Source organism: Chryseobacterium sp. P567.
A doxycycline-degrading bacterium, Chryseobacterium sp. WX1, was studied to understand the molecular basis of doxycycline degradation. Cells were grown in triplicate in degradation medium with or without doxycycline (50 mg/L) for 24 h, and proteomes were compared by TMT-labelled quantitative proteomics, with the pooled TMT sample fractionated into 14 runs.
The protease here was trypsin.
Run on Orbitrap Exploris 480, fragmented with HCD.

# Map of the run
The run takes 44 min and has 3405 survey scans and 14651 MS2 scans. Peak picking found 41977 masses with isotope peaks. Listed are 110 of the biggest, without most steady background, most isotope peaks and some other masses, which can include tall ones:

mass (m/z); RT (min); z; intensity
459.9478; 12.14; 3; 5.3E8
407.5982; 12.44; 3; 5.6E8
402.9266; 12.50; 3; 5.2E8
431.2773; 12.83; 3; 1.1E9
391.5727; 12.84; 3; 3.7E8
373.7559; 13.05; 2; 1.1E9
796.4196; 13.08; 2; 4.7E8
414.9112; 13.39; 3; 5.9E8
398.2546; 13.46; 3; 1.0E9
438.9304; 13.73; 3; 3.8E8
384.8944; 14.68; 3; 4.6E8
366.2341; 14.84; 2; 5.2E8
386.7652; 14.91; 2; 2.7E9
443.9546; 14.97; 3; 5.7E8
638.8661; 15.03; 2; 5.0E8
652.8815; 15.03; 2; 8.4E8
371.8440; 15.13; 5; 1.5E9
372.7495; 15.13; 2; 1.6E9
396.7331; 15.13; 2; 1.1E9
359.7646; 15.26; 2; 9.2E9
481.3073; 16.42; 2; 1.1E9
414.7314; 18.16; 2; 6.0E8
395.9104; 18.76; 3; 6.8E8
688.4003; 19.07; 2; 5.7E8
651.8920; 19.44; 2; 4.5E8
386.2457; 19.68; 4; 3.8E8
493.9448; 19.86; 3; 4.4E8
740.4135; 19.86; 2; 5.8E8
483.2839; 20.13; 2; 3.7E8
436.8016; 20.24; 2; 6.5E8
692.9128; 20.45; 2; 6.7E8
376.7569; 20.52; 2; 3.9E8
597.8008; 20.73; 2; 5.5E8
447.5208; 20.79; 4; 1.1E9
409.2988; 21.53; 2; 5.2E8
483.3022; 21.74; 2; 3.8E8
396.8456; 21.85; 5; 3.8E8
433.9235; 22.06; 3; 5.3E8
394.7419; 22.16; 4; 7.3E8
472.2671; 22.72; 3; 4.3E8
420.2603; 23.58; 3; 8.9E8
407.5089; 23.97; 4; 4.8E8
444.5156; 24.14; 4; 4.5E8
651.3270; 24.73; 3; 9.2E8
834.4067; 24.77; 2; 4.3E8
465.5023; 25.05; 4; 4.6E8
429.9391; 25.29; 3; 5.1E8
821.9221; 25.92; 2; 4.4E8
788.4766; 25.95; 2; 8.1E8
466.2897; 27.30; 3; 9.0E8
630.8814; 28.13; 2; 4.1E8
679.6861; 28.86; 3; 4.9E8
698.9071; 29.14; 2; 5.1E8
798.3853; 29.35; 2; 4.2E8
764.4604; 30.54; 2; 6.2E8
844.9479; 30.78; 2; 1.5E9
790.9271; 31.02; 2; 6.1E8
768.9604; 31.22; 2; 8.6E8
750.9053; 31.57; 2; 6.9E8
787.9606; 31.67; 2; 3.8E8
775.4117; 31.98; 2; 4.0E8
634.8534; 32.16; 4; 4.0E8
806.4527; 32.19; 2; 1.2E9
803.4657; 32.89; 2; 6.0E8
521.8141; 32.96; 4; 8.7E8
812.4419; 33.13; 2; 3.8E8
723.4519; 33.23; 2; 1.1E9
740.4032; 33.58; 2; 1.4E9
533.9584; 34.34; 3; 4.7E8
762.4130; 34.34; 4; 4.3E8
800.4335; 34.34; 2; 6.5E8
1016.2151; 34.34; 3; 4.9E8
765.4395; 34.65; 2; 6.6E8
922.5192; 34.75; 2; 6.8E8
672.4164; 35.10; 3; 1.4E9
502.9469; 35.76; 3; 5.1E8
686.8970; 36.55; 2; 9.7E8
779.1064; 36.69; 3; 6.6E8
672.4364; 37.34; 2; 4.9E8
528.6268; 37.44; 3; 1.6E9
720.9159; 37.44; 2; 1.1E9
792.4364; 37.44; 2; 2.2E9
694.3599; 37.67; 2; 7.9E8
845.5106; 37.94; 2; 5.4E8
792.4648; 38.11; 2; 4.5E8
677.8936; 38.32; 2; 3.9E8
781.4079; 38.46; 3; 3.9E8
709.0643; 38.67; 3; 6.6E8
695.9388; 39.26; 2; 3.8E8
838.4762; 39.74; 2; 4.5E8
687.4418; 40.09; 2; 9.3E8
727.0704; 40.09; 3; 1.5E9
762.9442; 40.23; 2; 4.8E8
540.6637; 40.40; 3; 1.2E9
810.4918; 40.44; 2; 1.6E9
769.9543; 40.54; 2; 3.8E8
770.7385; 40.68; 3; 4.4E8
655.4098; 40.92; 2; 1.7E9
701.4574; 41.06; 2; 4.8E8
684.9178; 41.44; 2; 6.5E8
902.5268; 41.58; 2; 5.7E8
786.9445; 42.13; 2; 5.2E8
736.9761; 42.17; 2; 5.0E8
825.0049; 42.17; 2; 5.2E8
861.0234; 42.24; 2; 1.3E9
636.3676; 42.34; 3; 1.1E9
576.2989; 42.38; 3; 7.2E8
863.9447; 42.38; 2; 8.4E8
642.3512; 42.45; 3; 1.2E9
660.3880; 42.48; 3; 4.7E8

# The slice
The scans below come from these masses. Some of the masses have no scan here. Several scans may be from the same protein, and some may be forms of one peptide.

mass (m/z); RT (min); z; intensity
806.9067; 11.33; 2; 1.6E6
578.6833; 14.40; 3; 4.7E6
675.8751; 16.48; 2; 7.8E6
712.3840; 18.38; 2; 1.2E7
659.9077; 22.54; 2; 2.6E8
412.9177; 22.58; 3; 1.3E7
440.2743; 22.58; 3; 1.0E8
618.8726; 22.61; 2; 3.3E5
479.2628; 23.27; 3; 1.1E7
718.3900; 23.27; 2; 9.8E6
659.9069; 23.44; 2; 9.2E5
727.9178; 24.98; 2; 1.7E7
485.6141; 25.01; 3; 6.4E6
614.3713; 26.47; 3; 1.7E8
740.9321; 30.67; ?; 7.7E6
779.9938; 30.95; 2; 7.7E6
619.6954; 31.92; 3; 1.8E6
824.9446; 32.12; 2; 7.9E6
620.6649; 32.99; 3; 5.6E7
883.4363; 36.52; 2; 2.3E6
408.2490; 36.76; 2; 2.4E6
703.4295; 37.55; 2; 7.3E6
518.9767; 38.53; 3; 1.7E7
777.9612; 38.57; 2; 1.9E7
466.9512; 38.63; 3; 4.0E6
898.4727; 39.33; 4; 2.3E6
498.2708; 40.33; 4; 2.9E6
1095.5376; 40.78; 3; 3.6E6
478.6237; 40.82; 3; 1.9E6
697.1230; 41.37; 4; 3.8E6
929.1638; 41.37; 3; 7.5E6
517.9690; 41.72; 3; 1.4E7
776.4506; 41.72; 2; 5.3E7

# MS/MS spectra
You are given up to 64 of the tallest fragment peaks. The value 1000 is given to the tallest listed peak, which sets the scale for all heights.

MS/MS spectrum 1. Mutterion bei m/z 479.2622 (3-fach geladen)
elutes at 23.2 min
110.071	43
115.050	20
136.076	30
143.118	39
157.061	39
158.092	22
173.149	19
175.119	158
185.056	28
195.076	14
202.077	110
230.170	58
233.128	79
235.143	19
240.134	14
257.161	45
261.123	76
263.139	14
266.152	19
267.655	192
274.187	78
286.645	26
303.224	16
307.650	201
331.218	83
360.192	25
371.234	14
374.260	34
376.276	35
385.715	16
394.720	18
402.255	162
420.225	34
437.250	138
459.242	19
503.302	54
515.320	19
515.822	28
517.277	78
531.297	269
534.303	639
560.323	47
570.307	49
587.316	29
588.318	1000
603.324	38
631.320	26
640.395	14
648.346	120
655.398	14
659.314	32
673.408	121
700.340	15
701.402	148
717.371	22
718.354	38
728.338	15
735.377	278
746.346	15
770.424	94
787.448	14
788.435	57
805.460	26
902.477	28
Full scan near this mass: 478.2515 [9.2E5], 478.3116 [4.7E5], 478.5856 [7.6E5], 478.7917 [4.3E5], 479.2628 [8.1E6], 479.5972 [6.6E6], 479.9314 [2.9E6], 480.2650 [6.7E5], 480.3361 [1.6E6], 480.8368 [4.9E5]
Match: [+229.1629]-TAEGISNPYVR - very high
Interpreted peaks: 175.12 [y1], 274.19 [y2], 437.25 [y3], 534.30 [y4], 267.66 [y4^2], 648.35 [y5], 735.38 [y6], 331.22 [b1], 402.26 [b2], 531.30 [b3], 588.32 [b4], 701.40 [b5], 788.44 [b6], 902.48 [b7], 158.09 [y1-NH3], 257.16 [y2-NH3], 420.23 [y3-NH3], 517.28 [y4-NH3], 631.32 [y5-NH3], 717.37 [y6-H2O], 718.35 [y6-NH3], 570.31 [b4-H2O], 770.42 [b6-H2O], 303.22 [a1], 374.26 [a2], 503.30 [a3], 560.32 [a4], 673.41 [a5], 233.13 [internal PY-CO], 235.14 [internal YV-CO], 261.12 [internal PY], 263.14 [internal YV], 360.19 [internal PYV], 136.08 [Y immonium], 230.17 [whole tag]

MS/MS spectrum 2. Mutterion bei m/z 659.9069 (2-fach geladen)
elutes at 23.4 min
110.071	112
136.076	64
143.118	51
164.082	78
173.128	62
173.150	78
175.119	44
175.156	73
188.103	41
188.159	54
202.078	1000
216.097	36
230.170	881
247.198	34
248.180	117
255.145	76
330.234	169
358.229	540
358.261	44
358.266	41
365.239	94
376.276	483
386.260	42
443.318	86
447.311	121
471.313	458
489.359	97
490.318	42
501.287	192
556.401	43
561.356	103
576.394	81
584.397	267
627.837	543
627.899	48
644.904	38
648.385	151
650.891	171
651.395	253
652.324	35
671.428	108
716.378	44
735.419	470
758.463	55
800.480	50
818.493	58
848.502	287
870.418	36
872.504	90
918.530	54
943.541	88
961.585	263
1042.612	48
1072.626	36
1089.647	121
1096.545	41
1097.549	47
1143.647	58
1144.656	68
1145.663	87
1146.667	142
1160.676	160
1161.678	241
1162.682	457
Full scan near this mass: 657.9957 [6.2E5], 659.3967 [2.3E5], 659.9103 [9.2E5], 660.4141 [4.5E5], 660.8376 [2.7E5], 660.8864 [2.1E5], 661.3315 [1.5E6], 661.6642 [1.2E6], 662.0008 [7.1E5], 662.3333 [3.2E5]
Match: [+229.1629]-QLISSNAK[+229.1629] - very high
Interpreted peaks: 376.28 [y1], 447.31 [y2], 561.36 [y3], 648.39 [y4], 735.42 [y5], 848.50 [y6], 961.59 [y7], 358.23 [b1], 471.31 [b2], 584.40 [b3], 671.43 [b4], 758.46 [b5], 872.50 [b6], 943.54 [b7], 358.27 [y1-H2O], 330.23 [a1], 443.32 [a2], 556.40 [a3], 651.40 [parent-NH3^2], 230.17 [whole tag]

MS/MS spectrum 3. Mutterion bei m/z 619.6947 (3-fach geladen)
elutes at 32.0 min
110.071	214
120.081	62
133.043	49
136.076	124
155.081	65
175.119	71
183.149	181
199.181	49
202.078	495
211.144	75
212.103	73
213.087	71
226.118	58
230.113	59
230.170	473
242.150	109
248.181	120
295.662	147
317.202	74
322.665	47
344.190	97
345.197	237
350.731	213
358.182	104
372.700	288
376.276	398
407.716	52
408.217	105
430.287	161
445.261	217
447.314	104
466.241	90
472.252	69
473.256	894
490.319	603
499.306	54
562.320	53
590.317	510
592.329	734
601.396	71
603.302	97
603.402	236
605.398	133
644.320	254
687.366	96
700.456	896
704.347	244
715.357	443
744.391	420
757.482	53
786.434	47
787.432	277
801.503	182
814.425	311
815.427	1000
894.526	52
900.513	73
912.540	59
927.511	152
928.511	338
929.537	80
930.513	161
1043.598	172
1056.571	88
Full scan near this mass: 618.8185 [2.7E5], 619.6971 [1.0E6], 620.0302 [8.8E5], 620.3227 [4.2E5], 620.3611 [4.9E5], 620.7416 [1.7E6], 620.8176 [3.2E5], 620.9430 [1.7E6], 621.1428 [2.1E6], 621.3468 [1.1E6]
Match: [+229.1629]-SIC[+57.0215]PGAIQTPINK[+229.1629] - very high
Interpreted peaks: 376.28 [y1], 490.32 [y2], 603.40 [y3], 700.46 [y4], 350.73 [y4^2], 801.50 [y5], 317.20 [b1], 430.29 [b2], 590.32 [b3], 687.37 [b4], 744.39 [b5], 815.43 [b6], 928.51 [b7], 1056.57 [b8], 912.54 [y6-NH3], 562.32 [a3], 787.43 [a6], 900.51 [a7], 226.12 [internal PGA], 242.15 [internal GAI], 133.04 [C(cam) immonium], 230.17 [whole tag]

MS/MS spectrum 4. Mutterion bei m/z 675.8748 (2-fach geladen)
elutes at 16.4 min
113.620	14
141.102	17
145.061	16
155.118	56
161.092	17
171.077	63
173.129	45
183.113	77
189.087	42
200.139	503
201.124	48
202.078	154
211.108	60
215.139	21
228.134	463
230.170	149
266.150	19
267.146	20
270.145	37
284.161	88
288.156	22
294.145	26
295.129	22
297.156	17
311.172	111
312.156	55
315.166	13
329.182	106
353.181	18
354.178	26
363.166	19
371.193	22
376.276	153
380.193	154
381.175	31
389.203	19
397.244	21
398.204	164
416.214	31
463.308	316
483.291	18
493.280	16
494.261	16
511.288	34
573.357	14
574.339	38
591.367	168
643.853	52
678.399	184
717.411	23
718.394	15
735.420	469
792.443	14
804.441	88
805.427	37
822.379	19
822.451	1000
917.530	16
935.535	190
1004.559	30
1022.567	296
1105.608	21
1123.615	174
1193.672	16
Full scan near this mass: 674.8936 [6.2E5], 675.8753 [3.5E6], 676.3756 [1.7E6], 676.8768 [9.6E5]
Match: NLTSISGSQSK[+229.1629] - very high
Interpreted peaks: 376.28 [y1], 463.31 [y2], 591.37 [y3], 678.40 [y4], 735.42 [y5], 822.45 [y6], 935.54 [y7], 1022.57 [y8], 1123.62 [y9], 228.13 [b2], 329.18 [b3], 416.21 [b4], 573.36 [y3-H2O], 574.34 [y3-NH3], 717.41 [y5-H2O], 718.39 [y5-NH3], 804.44 [y6-H2O], 805.43 [y6-NH3], 917.53 [y7-H2O], 1004.56 [y8-H2O], 1105.61 [y9-H2O], 211.11 [b2-NH3], 311.17 [b3-H2O], 312.16 [b3-NH3], 398.20 [b4-H2O], 511.29 [b5-H2O], 200.14 [a2], 145.06 [internal SG], 161.09 [internal TS-CO], 171.08 [internal TS-H2O], 173.13 [internal SI-CO], 183.11 [internal SI-H2O], 189.09 [internal TS], 201.12 [internal SI], 215.14 [internal LT], 270.15 [internal SIS-H2O], 288.16 [internal SIS], 389.20 [internal TSIS], 230.17 [whole tag]

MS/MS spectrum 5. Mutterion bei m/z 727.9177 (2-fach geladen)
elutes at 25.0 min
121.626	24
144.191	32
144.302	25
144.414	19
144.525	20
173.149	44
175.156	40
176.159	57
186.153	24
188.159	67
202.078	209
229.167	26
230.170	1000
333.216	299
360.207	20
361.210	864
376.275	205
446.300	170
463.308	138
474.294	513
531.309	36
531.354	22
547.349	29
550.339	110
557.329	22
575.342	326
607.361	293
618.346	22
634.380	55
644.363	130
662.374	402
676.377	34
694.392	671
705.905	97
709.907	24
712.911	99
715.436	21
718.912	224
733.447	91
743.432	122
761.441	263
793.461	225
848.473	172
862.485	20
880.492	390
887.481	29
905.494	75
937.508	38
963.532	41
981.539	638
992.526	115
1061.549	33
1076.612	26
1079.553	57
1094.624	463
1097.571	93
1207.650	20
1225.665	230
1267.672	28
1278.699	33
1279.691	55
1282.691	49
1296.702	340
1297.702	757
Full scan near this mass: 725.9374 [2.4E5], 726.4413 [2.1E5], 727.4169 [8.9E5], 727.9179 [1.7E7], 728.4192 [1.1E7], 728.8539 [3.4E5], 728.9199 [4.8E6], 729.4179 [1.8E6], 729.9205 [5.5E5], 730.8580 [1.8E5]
Match: [+229.1629]-MITSVSGSSK[+229.1629] - very high
Interpreted peaks: 376.28 [y1], 463.31 [y2], 550.34 [y3], 607.36 [y4], 694.39 [y5], 793.46 [y6], 880.49 [y7], 981.54 [y8], 1094.62 [y9], 361.21 [b1], 474.29 [b2], 575.34 [b3], 662.37 [b4], 761.44 [b5], 848.47 [b6], 905.49 [b7], 992.53 [b8], 1079.55 [b9], 676.38 [y5-H2O], 862.49 [y7-H2O], 963.53 [y8-H2O], 1076.61 [y9-H2O], 557.33 [b3-H2O], 644.36 [b4-H2O], 743.43 [b5-H2O], 887.48 [b7-H2O], 1061.55 [b9-H2O], 333.22 [a1], 446.30 [a2], 547.35 [a3], 634.38 [a4], 733.45 [a5], 718.91 [parent-H2O^2], 230.17 [whole tag]

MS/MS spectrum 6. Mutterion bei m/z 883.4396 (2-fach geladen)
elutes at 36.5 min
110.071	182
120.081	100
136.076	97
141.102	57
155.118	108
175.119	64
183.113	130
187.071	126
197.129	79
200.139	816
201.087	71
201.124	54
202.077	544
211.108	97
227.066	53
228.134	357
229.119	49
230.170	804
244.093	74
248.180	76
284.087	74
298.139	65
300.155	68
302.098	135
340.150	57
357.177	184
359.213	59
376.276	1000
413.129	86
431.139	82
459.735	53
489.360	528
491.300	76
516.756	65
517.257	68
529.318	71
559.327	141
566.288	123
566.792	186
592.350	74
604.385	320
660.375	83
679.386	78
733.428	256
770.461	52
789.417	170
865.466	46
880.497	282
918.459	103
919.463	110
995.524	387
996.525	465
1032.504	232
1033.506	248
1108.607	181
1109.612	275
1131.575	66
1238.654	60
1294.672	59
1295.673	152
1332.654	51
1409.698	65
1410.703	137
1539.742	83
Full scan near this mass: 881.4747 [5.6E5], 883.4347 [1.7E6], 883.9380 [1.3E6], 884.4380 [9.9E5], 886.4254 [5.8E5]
Match: [+229.1629]-ETVTEENVAEVVSM - high
Interpreted peaks: 359.21 [b1], 559.33 [b3], 660.38 [b4], 789.42 [b5], 918.46 [b6], 1032.50 [b7], 1131.58 [b8], 230.17 [whole tag], 919.46 [b6+i], 1033.51 [b7+i]

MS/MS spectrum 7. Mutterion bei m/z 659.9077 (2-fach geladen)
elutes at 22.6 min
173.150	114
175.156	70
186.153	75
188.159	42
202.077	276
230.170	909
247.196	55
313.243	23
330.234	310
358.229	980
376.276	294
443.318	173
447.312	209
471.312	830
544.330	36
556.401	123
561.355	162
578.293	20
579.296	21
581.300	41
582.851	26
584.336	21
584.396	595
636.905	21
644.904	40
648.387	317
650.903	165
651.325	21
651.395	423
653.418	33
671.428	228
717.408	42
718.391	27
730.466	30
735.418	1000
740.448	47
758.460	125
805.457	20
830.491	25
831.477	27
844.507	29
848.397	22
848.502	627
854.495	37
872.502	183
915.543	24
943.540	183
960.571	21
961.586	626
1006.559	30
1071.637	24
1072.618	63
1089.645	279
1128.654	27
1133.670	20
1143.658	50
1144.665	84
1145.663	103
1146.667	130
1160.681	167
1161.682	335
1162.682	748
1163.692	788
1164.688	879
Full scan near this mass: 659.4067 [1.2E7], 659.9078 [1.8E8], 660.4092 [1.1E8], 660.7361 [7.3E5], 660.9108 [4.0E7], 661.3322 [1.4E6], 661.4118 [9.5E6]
The same precursor as scan 2. Shared peaks include scan 2's b7, y1, y2, y3, y4, y5, y6 and y7.
Match: [+229.1629]-QLISSNAK[+229.1629] - very high
Interpreted peaks: 376.28 [y1], 447.31 [y2], 561.36 [y3], 648.39 [y4], 735.42 [y5], 848.50 [y6], 961.59 [y7], 358.23 [b1], 471.31 [b2], 584.40 [b3], 671.43 [b4], 758.46 [b5], 872.50 [b6], 943.54 [b7], 544.33 [y3-NH3], 717.41 [y5-H2O], 718.39 [y5-NH3], 830.49 [y6-H2O], 831.48 [y6-NH3], 653.42 [b4-H2O], 740.45 [b5-H2O], 854.50 [b6-H2O], 330.23 [a1], 443.32 [a2], 556.40 [a3], 730.47 [a5], 844.51 [a6], 915.54 [a7], 650.90 [parent-H2O^2], 651.40 [parent-NH3^2], 230.17 [whole tag]

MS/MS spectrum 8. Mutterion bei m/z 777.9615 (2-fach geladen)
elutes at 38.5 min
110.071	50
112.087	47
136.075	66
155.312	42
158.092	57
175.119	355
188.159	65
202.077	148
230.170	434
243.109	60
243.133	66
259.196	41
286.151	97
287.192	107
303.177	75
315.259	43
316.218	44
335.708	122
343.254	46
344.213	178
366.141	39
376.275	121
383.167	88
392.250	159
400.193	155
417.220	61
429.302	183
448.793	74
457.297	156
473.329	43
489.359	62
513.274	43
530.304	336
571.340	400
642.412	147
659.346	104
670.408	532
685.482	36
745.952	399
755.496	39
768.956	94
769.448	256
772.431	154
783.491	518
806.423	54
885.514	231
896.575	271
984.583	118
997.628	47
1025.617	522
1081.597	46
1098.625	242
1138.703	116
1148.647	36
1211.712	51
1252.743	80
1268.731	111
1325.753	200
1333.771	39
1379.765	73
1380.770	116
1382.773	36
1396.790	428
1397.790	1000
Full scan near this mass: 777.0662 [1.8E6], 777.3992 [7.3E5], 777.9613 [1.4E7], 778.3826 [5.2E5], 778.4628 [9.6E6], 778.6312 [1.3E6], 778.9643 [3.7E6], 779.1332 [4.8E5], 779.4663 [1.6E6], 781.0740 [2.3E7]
Match: [+229.1629]-GGINVLLEINQR - very high
Interpreted peaks: 175.12 [y1], 303.18 [y2], 417.22 [y3], 530.30 [y4], 659.35 [y5], 772.43 [y6], 885.51 [y7], 984.58 [y8], 1098.63 [y9], 1211.71 [y10], 1268.73 [y11], 287.19 [b1], 344.21 [b2], 457.30 [b3], 571.34 [b4], 670.41 [b5], 783.49 [b6], 896.58 [b7], 1025.62 [b8], 1138.70 [b9], 1252.74 [b10], 158.09 [y1-NH3], 286.15 [y2-NH3], 400.19 [y3-NH3], 513.27 [y4-NH3], 1081.60 [y9-NH3], 259.20 [a1], 316.22 [a2], 429.30 [a3], 642.41 [a5], 755.50 [a6], 997.63 [a8], 768.96 [parent-H2O^2], 769.45 [parent-NH3^2], 243.11 [internal NQ], 243.13 [internal LE], 112.09 [R-NH3 immonium], 230.17 [whole tag]

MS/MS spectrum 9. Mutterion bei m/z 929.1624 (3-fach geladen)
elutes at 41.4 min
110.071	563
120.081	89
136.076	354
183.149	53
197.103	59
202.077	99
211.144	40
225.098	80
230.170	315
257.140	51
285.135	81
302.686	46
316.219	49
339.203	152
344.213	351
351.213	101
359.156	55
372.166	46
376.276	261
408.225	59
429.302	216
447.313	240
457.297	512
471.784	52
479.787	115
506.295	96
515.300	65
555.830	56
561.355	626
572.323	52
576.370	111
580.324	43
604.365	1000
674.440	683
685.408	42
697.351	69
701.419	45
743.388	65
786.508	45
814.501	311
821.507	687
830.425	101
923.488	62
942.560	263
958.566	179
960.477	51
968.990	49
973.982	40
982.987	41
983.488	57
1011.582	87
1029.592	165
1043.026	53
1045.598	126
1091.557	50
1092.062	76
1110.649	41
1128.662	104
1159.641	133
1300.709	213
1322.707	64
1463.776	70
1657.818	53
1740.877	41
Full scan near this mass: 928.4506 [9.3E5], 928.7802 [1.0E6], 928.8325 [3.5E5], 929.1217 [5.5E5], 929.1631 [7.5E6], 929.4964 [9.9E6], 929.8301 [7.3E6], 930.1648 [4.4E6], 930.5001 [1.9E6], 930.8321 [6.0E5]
Match: [+229.1629]-NIFPLQSVGDYYNSHFINAK[+229.1629] - very high
Interpreted peaks: 376.28 [y1], 447.31 [y2], 561.36 [y3], 674.44 [y4], 821.51 [y5], 958.57 [y6], 479.79 [y6^2], 1045.60 [y7], 1159.64 [y8], 580.32 [y8^2], 1322.71 [y9], 743.39 [y10^2], 1657.82 [y12], 1043.03 [y16^2], 1091.56 [y17^2], 344.21 [b1], 457.30 [b2], 604.37 [b3], 701.42 [b4], 814.50 [b5], 942.56 [b6], 1029.59 [b7], 1128.66 [b8], 1300.71 [b10], 1463.78 [b11], 1740.88 [b13], 982.99 [b15^2], 1011.58 [b7-H2O], 1110.65 [b8-H2O], 973.98 [b15-H2O^2], 316.22 [a1], 429.30 [a2], 576.37 [a3], 786.51 [a5], 923.49 [parent-NH3^3], 183.15 [internal PL-CO], 197.10 [internal SH-CO], 211.14 [internal PL], 225.10 [internal SH], 257.14 [internal HF-CO], 285.14 [internal HF], 339.20 [internal PLQ], 359.16 [internal SVGD], 372.17 [internal SHF], 110.07 [H immonium], 120.08 [F immonium], 136.08 [Y immonium], 230.17 [whole tag], 983.49 [b15^2+i], 1092.06 [y17^2+i]

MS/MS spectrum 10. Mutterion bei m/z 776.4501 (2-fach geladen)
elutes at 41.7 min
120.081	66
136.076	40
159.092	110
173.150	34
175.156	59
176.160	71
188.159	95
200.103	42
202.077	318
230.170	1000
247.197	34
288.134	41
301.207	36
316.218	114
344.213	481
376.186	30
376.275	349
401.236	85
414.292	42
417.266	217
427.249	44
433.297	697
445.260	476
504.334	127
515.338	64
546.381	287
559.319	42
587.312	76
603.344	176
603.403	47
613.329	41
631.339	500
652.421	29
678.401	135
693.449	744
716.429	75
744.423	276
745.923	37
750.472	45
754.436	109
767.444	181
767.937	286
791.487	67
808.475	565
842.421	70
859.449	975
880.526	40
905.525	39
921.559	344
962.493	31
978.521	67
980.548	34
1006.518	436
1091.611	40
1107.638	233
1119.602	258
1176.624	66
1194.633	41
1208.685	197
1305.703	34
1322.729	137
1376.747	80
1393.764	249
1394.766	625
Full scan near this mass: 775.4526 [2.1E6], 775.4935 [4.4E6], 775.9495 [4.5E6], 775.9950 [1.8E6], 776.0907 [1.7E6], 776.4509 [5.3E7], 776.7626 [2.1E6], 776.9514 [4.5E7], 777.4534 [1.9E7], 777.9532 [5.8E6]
Match: [+229.1629]-NTWIDFIGK[+229.1629] - very high
Interpreted peaks: 376.28 [y1], 433.30 [y2], 546.38 [y3], 693.45 [y4], 808.48 [y5], 921.56 [y6], 1107.64 [y7], 1208.69 [y8], 344.21 [b1], 445.26 [b2], 631.34 [b3], 744.42 [b4], 859.45 [b5], 1006.52 [b6], 1119.60 [b7], 1176.62 [b8], 427.25 [b2-H2O], 613.33 [b3-H2O], 842.42 [b5-NH3], 316.22 [a1], 417.27 [a2], 603.34 [a3], 716.43 [a4], 978.52 [a6], 1091.61 [a7], 767.44 [parent-H2O^2], 767.94 [parent-NH3^2], 288.13 [internal TW], 376.19 [internal IDF], 120.08 [F immonium], 159.09 [W immonium], 230.17 [whole tag]

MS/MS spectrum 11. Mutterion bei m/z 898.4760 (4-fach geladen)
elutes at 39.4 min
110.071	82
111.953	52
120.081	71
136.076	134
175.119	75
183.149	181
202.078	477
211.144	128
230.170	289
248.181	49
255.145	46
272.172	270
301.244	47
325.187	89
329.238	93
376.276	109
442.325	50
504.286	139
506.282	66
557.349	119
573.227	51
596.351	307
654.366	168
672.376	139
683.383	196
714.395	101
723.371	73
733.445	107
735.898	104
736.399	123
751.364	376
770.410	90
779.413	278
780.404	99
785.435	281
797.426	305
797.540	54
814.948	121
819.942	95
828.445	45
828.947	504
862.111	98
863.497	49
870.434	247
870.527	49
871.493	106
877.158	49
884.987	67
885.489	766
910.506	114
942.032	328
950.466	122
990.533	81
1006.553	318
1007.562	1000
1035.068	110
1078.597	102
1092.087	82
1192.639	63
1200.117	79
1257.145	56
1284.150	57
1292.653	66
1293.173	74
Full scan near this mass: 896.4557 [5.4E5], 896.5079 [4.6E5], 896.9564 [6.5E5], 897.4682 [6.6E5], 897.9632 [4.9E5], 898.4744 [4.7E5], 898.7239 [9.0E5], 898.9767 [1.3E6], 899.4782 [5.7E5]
Match: [+229.1629]-VIN[+0.9840]DYDK[+229.1629]YSVLIEGNTDNAPLNSPNLPR - very high
Interpreted peaks: 175.12 [y1], 272.17 [y2], 596.35 [y5], 683.38 [y6], 797.43 [y7], 910.51 [y8], 1007.56 [y9], 504.29 [y9^2], 1078.60 [y10], 1192.64 [y11], 329.24 [b1], 442.33 [b2], 557.35 [b3], 672.38 [b4], 950.47 [b6], 654.37 [b7^2], 735.90 [b8^2], 779.41 [b9^2], 828.95 [b10^2], 885.49 [b11^2], 942.03 [b12^2], 1006.55 [b13^2], 1035.07 [b14^2], 1092.09 [b15^2], 1200.12 [b17^2], 1257.15 [b18^2], 1292.65 [b19^2], 255.15 [y2-NH3], 780.40 [y7-NH3], 990.53 [y9-NH3], 770.41 [b9-H2O^2], 819.94 [b10-H2O^2], 1284.15 [b19-NH3^2], 301.24 [a1], 183.15 [internal PL-CO], 211.14 [internal PL], 325.19 [internal PLN], 136.08 [Y immonium], 230.17 [whole tag], 736.40 [b8^2+i]

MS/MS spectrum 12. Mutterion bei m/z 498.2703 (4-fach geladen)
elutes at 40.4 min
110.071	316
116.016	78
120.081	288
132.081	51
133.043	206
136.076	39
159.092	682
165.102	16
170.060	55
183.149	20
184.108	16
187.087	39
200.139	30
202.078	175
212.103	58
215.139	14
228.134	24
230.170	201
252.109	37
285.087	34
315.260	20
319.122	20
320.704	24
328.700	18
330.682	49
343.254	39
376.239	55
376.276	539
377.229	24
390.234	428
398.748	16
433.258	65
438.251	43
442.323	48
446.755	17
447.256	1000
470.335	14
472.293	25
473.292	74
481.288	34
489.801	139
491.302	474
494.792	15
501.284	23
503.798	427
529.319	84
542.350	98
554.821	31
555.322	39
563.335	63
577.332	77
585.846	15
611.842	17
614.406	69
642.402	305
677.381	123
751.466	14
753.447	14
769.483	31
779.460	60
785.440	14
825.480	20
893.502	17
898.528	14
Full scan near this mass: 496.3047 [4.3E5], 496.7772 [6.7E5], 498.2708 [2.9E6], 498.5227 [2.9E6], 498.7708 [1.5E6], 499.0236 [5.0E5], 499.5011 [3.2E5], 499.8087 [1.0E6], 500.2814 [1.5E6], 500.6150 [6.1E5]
Match: [+229.1629]-IEGIHNIFC[+57.0215]WDK[+229.1629] - very high
Interpreted peaks: 376.28 [y1], 491.30 [y2], 677.38 [y3], 343.25 [b1], 472.29 [b2], 529.32 [b3], 642.40 [b4], 779.46 [b5], 390.23 [b5^2], 893.50 [b6], 447.26 [b6^2], 503.80 [b7^2], 577.33 [b8^2], 473.29 [y2-H2O], 330.68 [y3-NH3^2], 438.25 [b6-H2O^2], 494.79 [b7-H2O^2], 315.26 [a1], 614.41 [a4], 751.47 [a5], 200.14 [internal NI-CO], 228.13 [internal NI], 252.11 [internal HN], 110.07 [H immonium], 120.08 [F immonium], 133.04 [C(cam) immonium], 159.09 [W immonium], 230.17 [whole tag]

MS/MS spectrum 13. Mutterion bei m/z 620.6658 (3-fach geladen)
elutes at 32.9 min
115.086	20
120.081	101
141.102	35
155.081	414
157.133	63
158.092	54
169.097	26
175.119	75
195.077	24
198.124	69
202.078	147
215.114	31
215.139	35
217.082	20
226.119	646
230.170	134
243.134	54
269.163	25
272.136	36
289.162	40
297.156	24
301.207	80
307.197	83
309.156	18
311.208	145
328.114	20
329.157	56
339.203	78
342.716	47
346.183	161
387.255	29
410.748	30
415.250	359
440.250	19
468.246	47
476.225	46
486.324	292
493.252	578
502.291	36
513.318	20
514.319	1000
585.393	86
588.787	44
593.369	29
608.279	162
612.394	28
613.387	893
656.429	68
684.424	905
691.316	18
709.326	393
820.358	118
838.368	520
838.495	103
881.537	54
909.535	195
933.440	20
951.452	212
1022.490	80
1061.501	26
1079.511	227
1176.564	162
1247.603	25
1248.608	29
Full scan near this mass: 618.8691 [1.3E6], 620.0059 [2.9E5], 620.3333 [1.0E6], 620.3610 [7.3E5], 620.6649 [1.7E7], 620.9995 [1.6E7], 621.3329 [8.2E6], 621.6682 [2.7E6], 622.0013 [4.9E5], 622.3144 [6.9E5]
Match: [+229.1629]-ANVVAPGAIETDFGGGR - very high
Interpreted peaks: 175.12 [y1], 289.16 [y3], 346.18 [y4], 493.25 [y5], 608.28 [y6], 709.33 [y7], 838.37 [y8], 951.45 [y9], 476.23 [y9^2], 1022.49 [y10], 1079.51 [y11], 1176.56 [y12], 588.79 [y12^2], 1247.60 [y13], 301.21 [b1], 415.25 [b2], 514.32 [b3], 613.39 [b4], 684.42 [b5], 838.50 [b7], 909.54 [b8], 158.09 [y1-NH3], 215.11 [y2-NH3], 272.14 [y3-NH3], 329.16 [y4-NH3], 691.32 [y7-H2O], 820.36 [y8-H2O], 933.44 [y9-H2O], 1061.50 [y11-H2O], 387.26 [a2], 486.32 [a3], 585.39 [a4], 656.43 [a5], 881.54 [a8], 141.10 [internal AP-CO], 155.08 [internal PG], 169.10 [internal AP], 215.14 [internal IE-CO], 217.08 [internal TD], 226.12 [internal APG], 243.13 [internal IE], 297.16 [internal APGA], 339.20 [internal PGAI], 468.25 [internal PGAIE], 120.08 [F immonium], 230.17 [whole tag], 1248.61 [y13+i]

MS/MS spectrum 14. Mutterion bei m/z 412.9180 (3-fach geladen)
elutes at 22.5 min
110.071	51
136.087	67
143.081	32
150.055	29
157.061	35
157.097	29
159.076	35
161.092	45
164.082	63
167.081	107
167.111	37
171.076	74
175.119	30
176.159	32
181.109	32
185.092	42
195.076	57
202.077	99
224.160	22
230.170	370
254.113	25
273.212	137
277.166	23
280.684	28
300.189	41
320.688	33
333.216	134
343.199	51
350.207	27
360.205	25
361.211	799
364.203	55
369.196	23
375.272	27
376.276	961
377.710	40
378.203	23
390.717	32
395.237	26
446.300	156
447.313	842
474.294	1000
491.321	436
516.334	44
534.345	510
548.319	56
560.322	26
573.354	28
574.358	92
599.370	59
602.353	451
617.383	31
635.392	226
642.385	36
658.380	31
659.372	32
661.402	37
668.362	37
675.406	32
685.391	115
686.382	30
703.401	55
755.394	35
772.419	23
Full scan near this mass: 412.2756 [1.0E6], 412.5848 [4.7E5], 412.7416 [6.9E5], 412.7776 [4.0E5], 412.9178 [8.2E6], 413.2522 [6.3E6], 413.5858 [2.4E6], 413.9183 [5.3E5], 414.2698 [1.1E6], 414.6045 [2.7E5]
Match: [+229.1629]-MLQTSAK[+229.1629] - very high
Interpreted peaks: 376.28 [y1], 447.31 [y2], 224.16 [y2^2], 534.35 [y3], 635.39 [y4], 361.21 [b1], 474.29 [b2], 602.35 [b3], 703.40 [b4], 516.33 [y3-H2O], 617.38 [y4-H2O], 685.39 [b4-H2O], 772.42 [b5-H2O], 333.22 [a1], 446.30 [a2], 574.36 [a3], 675.41 [a4], 159.08 [internal SA], 343.20 [internal LQT], 230.17 [whole tag]

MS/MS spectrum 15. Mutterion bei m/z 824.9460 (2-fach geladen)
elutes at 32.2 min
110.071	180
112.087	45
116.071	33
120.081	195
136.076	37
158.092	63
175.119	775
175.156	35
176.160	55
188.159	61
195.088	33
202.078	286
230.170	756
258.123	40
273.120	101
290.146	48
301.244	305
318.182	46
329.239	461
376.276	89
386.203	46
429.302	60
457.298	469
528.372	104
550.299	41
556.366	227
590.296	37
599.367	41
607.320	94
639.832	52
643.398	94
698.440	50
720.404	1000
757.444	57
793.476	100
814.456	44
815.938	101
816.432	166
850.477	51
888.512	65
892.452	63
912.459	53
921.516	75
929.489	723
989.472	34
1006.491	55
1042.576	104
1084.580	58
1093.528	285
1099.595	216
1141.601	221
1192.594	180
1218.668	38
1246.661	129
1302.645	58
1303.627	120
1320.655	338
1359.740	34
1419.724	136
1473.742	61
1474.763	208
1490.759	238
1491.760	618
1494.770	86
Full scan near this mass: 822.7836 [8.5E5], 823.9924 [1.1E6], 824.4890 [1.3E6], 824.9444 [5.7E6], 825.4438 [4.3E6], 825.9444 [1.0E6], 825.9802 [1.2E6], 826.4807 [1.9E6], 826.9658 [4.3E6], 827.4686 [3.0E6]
Match: [+229.1629]-VQVSNGDIGFIDR - very high
Interpreted peaks: 175.12 [y1], 290.15 [y2], 550.30 [y4], 607.32 [y5], 720.40 [y6], 892.45 [y8], 1006.49 [y9], 1093.53 [y10], 1192.59 [y11], 1320.66 [y12], 329.24 [b1], 457.30 [b2], 556.37 [b3], 643.40 [b4], 757.44 [b5], 814.46 [b6], 929.49 [b7], 1042.58 [b8], 1099.60 [b9], 1246.66 [b10], 1359.74 [b11], 1474.76 [b12], 158.09 [y1-NH3], 273.12 [y2-NH3], 386.20 [y3-NH3], 590.30 [y5-NH3], 989.47 [y9-NH3], 1302.65 [y12-H2O], 1303.63 [y12-NH3], 912.46 [b7-NH3], 301.24 [a1], 429.30 [a2], 528.37 [a3], 1218.67 [a10], 815.94 [parent-H2O^2], 816.43 [parent-NH3^2], 318.18 [internal IGF], 112.09 [R-NH3 immonium], 120.08 [F immonium], 230.17 [whole tag]

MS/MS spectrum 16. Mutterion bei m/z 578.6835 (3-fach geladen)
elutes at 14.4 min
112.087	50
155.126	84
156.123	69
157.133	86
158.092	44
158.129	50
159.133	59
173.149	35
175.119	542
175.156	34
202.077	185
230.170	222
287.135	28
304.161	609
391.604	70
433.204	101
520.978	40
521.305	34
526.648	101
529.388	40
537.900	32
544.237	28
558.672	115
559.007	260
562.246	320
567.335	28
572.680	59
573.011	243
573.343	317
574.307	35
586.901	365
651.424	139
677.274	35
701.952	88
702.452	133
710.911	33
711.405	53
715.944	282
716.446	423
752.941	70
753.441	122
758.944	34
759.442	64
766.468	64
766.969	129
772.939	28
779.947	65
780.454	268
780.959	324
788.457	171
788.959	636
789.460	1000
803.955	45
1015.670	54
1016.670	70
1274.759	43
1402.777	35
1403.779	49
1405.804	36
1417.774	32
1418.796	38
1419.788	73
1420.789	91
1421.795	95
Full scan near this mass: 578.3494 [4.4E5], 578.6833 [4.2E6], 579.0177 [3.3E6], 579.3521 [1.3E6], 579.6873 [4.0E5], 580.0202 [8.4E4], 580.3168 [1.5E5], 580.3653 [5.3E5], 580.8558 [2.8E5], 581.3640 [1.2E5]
Match: [+229.1629]-K[+229.1629]LK[+229.1629]DEEER - very high
Interpreted peaks: 175.12 [y1], 304.16 [y2], 433.20 [y3], 562.25 [y4], 677.27 [y5], 574.31 [y7^2], 529.39 [b3^2], 586.90 [b4^2], 651.42 [b5^2], 715.94 [b6^2], 158.09 [y1-NH3], 287.14 [y2-NH3], 544.24 [y4-H2O], 572.68 [parent-H2O^3], 573.01 [parent-NH3^3], 112.09 [R-NH3 immonium], 230.17 [whole tag], 573.34 [parent-NH3^3+i], 716.45 [b6^2+i]

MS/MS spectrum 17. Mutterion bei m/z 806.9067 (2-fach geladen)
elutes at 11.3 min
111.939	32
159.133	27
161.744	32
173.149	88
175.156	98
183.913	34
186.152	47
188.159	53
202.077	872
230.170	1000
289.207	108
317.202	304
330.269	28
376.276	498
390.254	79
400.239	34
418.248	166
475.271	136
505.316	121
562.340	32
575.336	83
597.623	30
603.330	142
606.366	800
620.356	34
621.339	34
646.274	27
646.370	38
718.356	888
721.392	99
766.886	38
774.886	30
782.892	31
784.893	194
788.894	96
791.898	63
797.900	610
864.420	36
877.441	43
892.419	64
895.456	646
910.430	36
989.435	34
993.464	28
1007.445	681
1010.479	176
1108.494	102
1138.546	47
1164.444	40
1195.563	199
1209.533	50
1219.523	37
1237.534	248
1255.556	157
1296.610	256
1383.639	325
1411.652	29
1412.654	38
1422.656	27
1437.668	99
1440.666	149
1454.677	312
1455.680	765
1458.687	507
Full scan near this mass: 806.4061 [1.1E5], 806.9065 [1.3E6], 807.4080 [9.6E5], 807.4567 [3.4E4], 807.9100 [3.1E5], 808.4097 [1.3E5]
Match: [+229.1629]-STGQDSSDTEK[+229.1629] - very high
Interpreted peaks: 376.28 [y1], 505.32 [y2], 606.37 [y3], 721.39 [y4], 895.46 [y6], 1010.48 [y7], 1138.55 [y8], 1195.56 [y9], 1296.61 [y10], 317.20 [b1], 418.25 [b2], 475.27 [b3], 603.33 [b4], 718.36 [b5], 892.42 [b7], 1007.45 [b8], 1108.49 [b9], 1237.53 [b10], 877.44 [y6-H2O], 993.46 [y7-NH3], 400.24 [b2-H2O], 989.44 [b8-H2O], 1219.52 [b10-H2O], 289.21 [a1], 390.25 [a2], 575.34 [a4], 864.42 [a7], 797.90 [parent-H2O^2], 230.17 [whole tag]

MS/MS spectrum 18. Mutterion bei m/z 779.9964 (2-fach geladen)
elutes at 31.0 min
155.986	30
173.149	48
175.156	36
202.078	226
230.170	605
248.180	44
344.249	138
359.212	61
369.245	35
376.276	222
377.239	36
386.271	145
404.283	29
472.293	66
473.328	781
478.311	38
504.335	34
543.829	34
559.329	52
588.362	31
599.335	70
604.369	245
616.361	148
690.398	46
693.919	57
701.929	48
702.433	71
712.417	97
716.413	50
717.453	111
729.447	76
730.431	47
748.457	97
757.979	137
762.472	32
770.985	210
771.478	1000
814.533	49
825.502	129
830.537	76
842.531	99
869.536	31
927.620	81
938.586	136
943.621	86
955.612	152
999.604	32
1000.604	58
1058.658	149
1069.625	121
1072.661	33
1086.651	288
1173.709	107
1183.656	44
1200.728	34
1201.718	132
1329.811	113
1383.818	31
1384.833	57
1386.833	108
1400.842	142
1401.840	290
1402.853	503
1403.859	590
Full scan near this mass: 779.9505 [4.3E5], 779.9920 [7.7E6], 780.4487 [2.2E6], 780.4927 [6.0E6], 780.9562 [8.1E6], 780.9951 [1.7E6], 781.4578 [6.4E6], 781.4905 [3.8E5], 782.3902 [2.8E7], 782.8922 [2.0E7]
Match: [+229.1629]-RTEIIIMPK[+229.1629] - high
Interpreted peaks: 376.28 [y1], 473.33 [y2], 604.37 [y3], 717.45 [y4], 830.54 [y5], 943.62 [y6], 1072.66 [y7], 1173.71 [y8], 386.27 [b1], 616.36 [b3], 729.45 [b4], 842.53 [b5], 955.61 [b6], 478.31 [b6^2], 1086.65 [b7], 543.83 [b7^2], 599.34 [b3-NH3], 712.42 [b4-NH3], 825.50 [b5-NH3], 938.59 [b6-NH3], 1069.63 [b7-NH3], 588.36 [a3], 814.53 [a5], 927.62 [a6], 1058.66 [a7], 770.99 [parent-H2O^2], 771.48 [parent-NH3^2], 230.17 [whole tag]

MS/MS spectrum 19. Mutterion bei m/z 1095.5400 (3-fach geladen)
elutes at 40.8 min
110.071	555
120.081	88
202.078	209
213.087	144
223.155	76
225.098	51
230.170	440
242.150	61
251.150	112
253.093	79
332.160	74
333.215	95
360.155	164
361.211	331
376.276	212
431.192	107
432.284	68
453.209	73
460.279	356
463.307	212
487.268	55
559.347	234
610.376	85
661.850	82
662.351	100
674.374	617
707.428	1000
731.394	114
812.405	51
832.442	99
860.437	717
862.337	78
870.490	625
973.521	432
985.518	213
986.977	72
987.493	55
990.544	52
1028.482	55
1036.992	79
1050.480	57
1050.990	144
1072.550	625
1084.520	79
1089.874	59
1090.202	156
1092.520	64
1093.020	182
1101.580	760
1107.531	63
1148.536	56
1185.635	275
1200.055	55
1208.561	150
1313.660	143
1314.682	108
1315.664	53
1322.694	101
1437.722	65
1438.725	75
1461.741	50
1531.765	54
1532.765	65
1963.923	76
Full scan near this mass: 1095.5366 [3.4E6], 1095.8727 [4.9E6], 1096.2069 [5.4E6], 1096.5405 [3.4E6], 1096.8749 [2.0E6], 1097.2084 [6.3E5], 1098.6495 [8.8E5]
Match: [+229.1629]-MVVDGEIQPDFAMNADHLSDYPFSK[+229.1629] - very high
Interpreted peaks: 376.28 [y1], 463.31 [y2], 610.38 [y3], 707.43 [y4], 870.49 [y5], 985.52 [y6], 1072.55 [y7], 1185.64 [y8], 1322.69 [y9], 661.85 [y9^2], 1437.72 [y10], 1092.52 [y17^2], 361.21 [b1], 460.28 [b2], 559.35 [b3], 674.37 [b4], 731.39 [b5], 860.44 [b6], 973.52 [b7], 1101.58 [b8], 1313.66 [b10], 1531.77 [b12], 1050.48 [b17^2], 223.16 [y2-H2O^2], 333.22 [a1], 432.28 [a2], 832.44 [a6], 213.09 [internal PD], 225.10 [internal DH-CO], 242.15 [internal IQ], 251.15 [internal HL], 253.09 [internal DH], 332.16 [internal PFS], 360.16 [internal PDF], 431.19 [internal PDFA], 453.21 [internal DHLS], 110.07 [H immonium], 120.08 [F immonium], 230.17 [whole tag], 662.35 [y9^2+i], 1438.73 [y10+i], 1532.77 [b12+i]

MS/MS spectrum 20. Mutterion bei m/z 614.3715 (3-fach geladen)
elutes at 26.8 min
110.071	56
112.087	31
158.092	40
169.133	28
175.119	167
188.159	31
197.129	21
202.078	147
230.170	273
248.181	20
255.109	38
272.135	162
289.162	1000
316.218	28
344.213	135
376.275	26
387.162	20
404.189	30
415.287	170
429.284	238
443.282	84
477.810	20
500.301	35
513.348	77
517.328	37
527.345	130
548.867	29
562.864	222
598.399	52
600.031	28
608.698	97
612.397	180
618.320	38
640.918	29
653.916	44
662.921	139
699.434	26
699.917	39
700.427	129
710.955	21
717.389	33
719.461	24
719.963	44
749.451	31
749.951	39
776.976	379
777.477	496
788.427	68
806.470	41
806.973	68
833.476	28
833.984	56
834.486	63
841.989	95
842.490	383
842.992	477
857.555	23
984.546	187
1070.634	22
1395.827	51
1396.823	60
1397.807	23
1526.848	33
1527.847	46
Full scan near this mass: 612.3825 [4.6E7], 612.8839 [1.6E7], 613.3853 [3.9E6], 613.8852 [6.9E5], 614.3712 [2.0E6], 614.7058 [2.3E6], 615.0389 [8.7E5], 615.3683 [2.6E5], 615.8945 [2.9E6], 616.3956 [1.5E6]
Match: [+229.1629]-NVGK[+229.1629]PVAVTLDNR - very high
Interpreted peaks: 175.12 [y1], 289.16 [y2], 404.19 [y3], 618.32 [y5], 717.39 [y6], 788.43 [y7], 984.55 [y9], 699.92 [y11^2], 749.45 [y12^2], 344.21 [b1], 443.28 [b2], 500.30 [b3], 857.56 [b4], 429.28 [b4^2], 477.81 [b5^2], 527.35 [b6^2], 562.86 [b7^2], 612.40 [b8^2], 662.92 [b9^2], 719.46 [b10^2], 776.98 [b11^2], 158.09 [y1-NH3], 272.14 [y2-NH3], 387.16 [y3-NH3], 653.92 [b9-H2O^2], 710.96 [b10-NH3^2], 316.22 [a1], 415.29 [a2], 608.70 [parent-NH3^3], 169.13 [internal PV-CO], 197.13 [internal PV], 112.09 [R-NH3 immonium], 230.17 [whole tag], 749.95 [y12^2+i], 777.48 [b11^2+i]

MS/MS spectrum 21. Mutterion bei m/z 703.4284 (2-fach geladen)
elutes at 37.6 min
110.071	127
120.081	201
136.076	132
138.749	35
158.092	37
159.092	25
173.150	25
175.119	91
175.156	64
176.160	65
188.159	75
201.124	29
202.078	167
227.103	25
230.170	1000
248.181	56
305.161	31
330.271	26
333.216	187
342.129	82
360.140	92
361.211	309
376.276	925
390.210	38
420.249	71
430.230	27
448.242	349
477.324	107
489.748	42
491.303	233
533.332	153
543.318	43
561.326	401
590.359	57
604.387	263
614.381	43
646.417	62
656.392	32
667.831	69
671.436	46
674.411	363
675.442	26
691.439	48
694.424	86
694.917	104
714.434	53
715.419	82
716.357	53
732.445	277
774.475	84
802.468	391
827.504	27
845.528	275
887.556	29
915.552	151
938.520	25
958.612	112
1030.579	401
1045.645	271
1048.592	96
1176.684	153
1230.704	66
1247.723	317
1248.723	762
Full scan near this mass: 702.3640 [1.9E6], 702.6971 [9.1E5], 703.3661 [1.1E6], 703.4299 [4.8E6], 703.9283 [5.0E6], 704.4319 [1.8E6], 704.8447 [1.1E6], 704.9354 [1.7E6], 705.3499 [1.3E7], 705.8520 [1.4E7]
Match: [+229.1629]-MSLLQLDK[+229.1629] - very high
Interpreted peaks: 376.28 [y1], 491.30 [y2], 604.39 [y3], 732.45 [y4], 845.53 [y5], 958.61 [y6], 1045.65 [y7], 361.21 [b1], 448.24 [b2], 561.33 [b3], 674.41 [b4], 802.47 [b5], 915.55 [b6], 1030.58 [b7], 714.43 [y4-H2O], 715.42 [y4-NH3], 430.23 [b2-H2O], 543.32 [b3-H2O], 333.22 [a1], 420.25 [a2], 533.33 [a3], 646.42 [a4], 774.48 [a5], 887.56 [a6], 694.42 [parent-H2O^2], 694.92 [parent-NH3^2], 201.12 [internal SL], 230.17 [whole tag]

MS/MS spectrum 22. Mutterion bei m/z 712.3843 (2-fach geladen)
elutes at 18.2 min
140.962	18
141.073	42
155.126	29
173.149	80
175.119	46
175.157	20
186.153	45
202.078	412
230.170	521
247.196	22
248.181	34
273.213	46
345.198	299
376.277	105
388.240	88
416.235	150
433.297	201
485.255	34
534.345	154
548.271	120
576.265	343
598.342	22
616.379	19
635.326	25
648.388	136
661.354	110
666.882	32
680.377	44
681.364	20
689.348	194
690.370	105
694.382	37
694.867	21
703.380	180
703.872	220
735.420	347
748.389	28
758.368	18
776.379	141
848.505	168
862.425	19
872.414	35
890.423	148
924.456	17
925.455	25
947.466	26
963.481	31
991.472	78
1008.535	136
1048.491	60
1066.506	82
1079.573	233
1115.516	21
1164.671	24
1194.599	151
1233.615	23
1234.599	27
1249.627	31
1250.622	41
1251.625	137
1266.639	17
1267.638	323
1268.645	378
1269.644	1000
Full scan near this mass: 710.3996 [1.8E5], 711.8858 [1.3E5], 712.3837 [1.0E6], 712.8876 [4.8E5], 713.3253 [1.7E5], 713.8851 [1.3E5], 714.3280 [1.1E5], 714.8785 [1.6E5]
Match: [+229.1629]-DAC[+57.0215]LSNTGK[+229.1629] - very high
Interpreted peaks: 376.28 [y1], 433.30 [y2], 534.35 [y3], 648.39 [y4], 735.42 [y5], 848.51 [y6], 1008.54 [y7], 1079.57 [y8], 345.20 [b1], 416.24 [b2], 576.27 [b3], 689.35 [b4], 776.38 [b5], 890.42 [b6], 991.47 [b7], 1048.49 [b8], 758.37 [b5-H2O], 872.41 [b6-H2O], 388.24 [a2], 548.27 [a3], 661.35 [a4], 748.39 [a5], 862.43 [a6], 963.48 [a7], 703.38 [parent-H2O^2], 703.87 [parent-NH3^2], 230.17 [whole tag]

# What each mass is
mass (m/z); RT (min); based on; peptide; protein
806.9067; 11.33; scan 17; [+229.1629]-STGQDSSDTEK[+229.1629]; a variant or close relative of DUF255 domain-containing protein (A0A411DIR9)
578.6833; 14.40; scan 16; [+229.1629]-K[+229.1629]LK[+229.1629]DEEER; ATP-dependent Clp protease ATP-binding subunit (A0A411DS13)
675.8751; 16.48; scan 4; NLTSISGSQSK[+229.1629]; LUD domain-containing protein (A0AAD1DWH1)
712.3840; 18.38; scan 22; [+229.1629]-DAC[+57.0215]LSNTGK[+229.1629]; OmpA-like domain-containing protein (A0A411DI26)
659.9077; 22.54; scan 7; [+229.1629]-QLISSNAK[+229.1629]; OmpA-like domain-containing protein (A0A411DI26)
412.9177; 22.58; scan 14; [+229.1629]-MLQTSAK[+229.1629]; secD
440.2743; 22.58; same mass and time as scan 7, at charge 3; [+229.1629]-QLISSNAK[+229.1629]; OmpA-like domain-containing protein (A0A411DI26)
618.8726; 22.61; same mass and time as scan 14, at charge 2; [+229.1629]-MLQTSAK[+229.1629]; secD
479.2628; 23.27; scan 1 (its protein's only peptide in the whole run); [+229.1629]-TAEGISNPYVR; Dihydrodipicolinate synthase family protein (A0A411DL42) (rests on one peptide)
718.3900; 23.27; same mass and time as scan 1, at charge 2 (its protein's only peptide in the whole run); [+229.1629]-TAEGISNPYVR; Dihydrodipicolinate synthase family protein (A0A411DL42) (rests on one peptide)
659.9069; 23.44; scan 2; [+229.1629]-QLISSNAK[+229.1629]; OmpA-like domain-containing protein (A0A411DI26)
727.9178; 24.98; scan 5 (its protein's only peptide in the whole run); [+229.1629]-MITSVSGSSK[+229.1629]; CinA-like protein (A0AAD0YZR1) (rests on one peptide)
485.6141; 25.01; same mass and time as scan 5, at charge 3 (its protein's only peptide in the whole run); [+229.1629]-MITSVSGSSK[+229.1629]; CinA-like protein (A0AAD0YZR1) (rests on one peptide)
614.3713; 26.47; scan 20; [+229.1629]-NVGK[+229.1629]PVAVTLDNR; secD
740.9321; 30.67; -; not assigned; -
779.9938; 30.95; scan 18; [+229.1629]-RTEIIIMPK[+229.1629]; OmpA-like domain-containing protein (A0A411DI26)
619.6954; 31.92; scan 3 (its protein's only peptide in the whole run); [+229.1629]-SIC[+57.0215]PGAIQTPINK[+229.1629]; Glucose 1-dehydrogenase (A0AAD0YZA2) (rests on one peptide)
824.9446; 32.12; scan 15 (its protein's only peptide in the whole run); [+229.1629]-VQVSNGDIGFIDR; SH3 domain-containing protein (A0A411DLA2) (rests on one peptide)
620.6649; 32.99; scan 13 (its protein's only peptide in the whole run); [+229.1629]-ANVVAPGAIETDFGGGR; SDR family oxidoreductase (A0A411DMM3) (rests on one peptide)
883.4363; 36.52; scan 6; [+229.1629]-ETVTEENVAEVVSM; ATP-dependent Clp protease ATP-binding subunit (A0A411DS13)
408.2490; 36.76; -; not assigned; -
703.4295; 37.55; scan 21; [+229.1629]-MSLLQLDK[+229.1629]; secD
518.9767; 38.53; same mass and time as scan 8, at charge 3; [+229.1629]-GGINVLLEINQR; secD
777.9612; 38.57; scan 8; [+229.1629]-GGINVLLEINQR; secD
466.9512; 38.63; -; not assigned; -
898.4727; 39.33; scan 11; [+229.1629]-VIN[+0.9840]DYDK[+229.1629]YSVLIEGNTDNAPLNSPNLPR; OmpA-like domain-containing protein (A0A411DI26)
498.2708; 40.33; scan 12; [+229.1629]-IEGIHNIFC[+57.0215]WDK[+229.1629]; a variant or close relative of LUD domain-containing protein (A0AAD1DWH1)
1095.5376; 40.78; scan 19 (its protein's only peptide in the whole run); [+229.1629]-MVVDGEIQPDFAMNADHLSDYPFSK[+229.1629]; NADP-dependent malic enzyme (A0A411DSP2) (rests on one peptide)
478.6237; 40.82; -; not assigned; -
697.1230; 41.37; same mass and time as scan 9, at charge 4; [+229.1629]-NIFPLQSVGDYYNSHFINAK[+229.1629]; DUF255 domain-containing protein (A0A411DIR9)
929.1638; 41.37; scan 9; [+229.1629]-NIFPLQSVGDYYNSHFINAK[+229.1629]; DUF255 domain-containing protein (A0A411DIR9)
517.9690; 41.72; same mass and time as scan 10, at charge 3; [+229.1629]-NTWIDFIGK[+229.1629]; secD
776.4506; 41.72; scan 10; [+229.1629]-NTWIDFIGK[+229.1629]; secD

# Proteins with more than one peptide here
- Scans 2, 7, 11, 18 and 22: 4 peptides of OmpA-like domain-containing protein (EU348_01860, A0A411DI26, Chryseobacterium indologenes). These scans cover residues 75-83, 104-111, 175-202 and 255-263 of its 277 residues.
- Scans 4 and 12: 2 peptides of LUD domain-containing protein (EG352_16255, A0AAD1DWH1, Chryseobacterium indologenes) or of its close relatives.
- Scans 6 and 16: 2 peptides of ATP-dependent Clp protease ATP-binding subunit (EU348_18980, A0A411DS13, Chryseobacterium indologenes). These scans cover residues 463-470 and 491-504 of its 844 residues.
- Scans 8, 10, 14, 20 and 21: 5 peptides of Multifunctional fusion protein (secD, A0A411DM27, Chryseobacterium indologenes). These scans cover residues 83-94, 229-235, 274-281, 387-399 and 632-640 of its 969 residues.
- Scans 9 and 17: 2 peptides of DUF255 domain-containing protein (EU348_03420, A0A411DIR9, Chryseobacterium indologenes) or of its close relatives.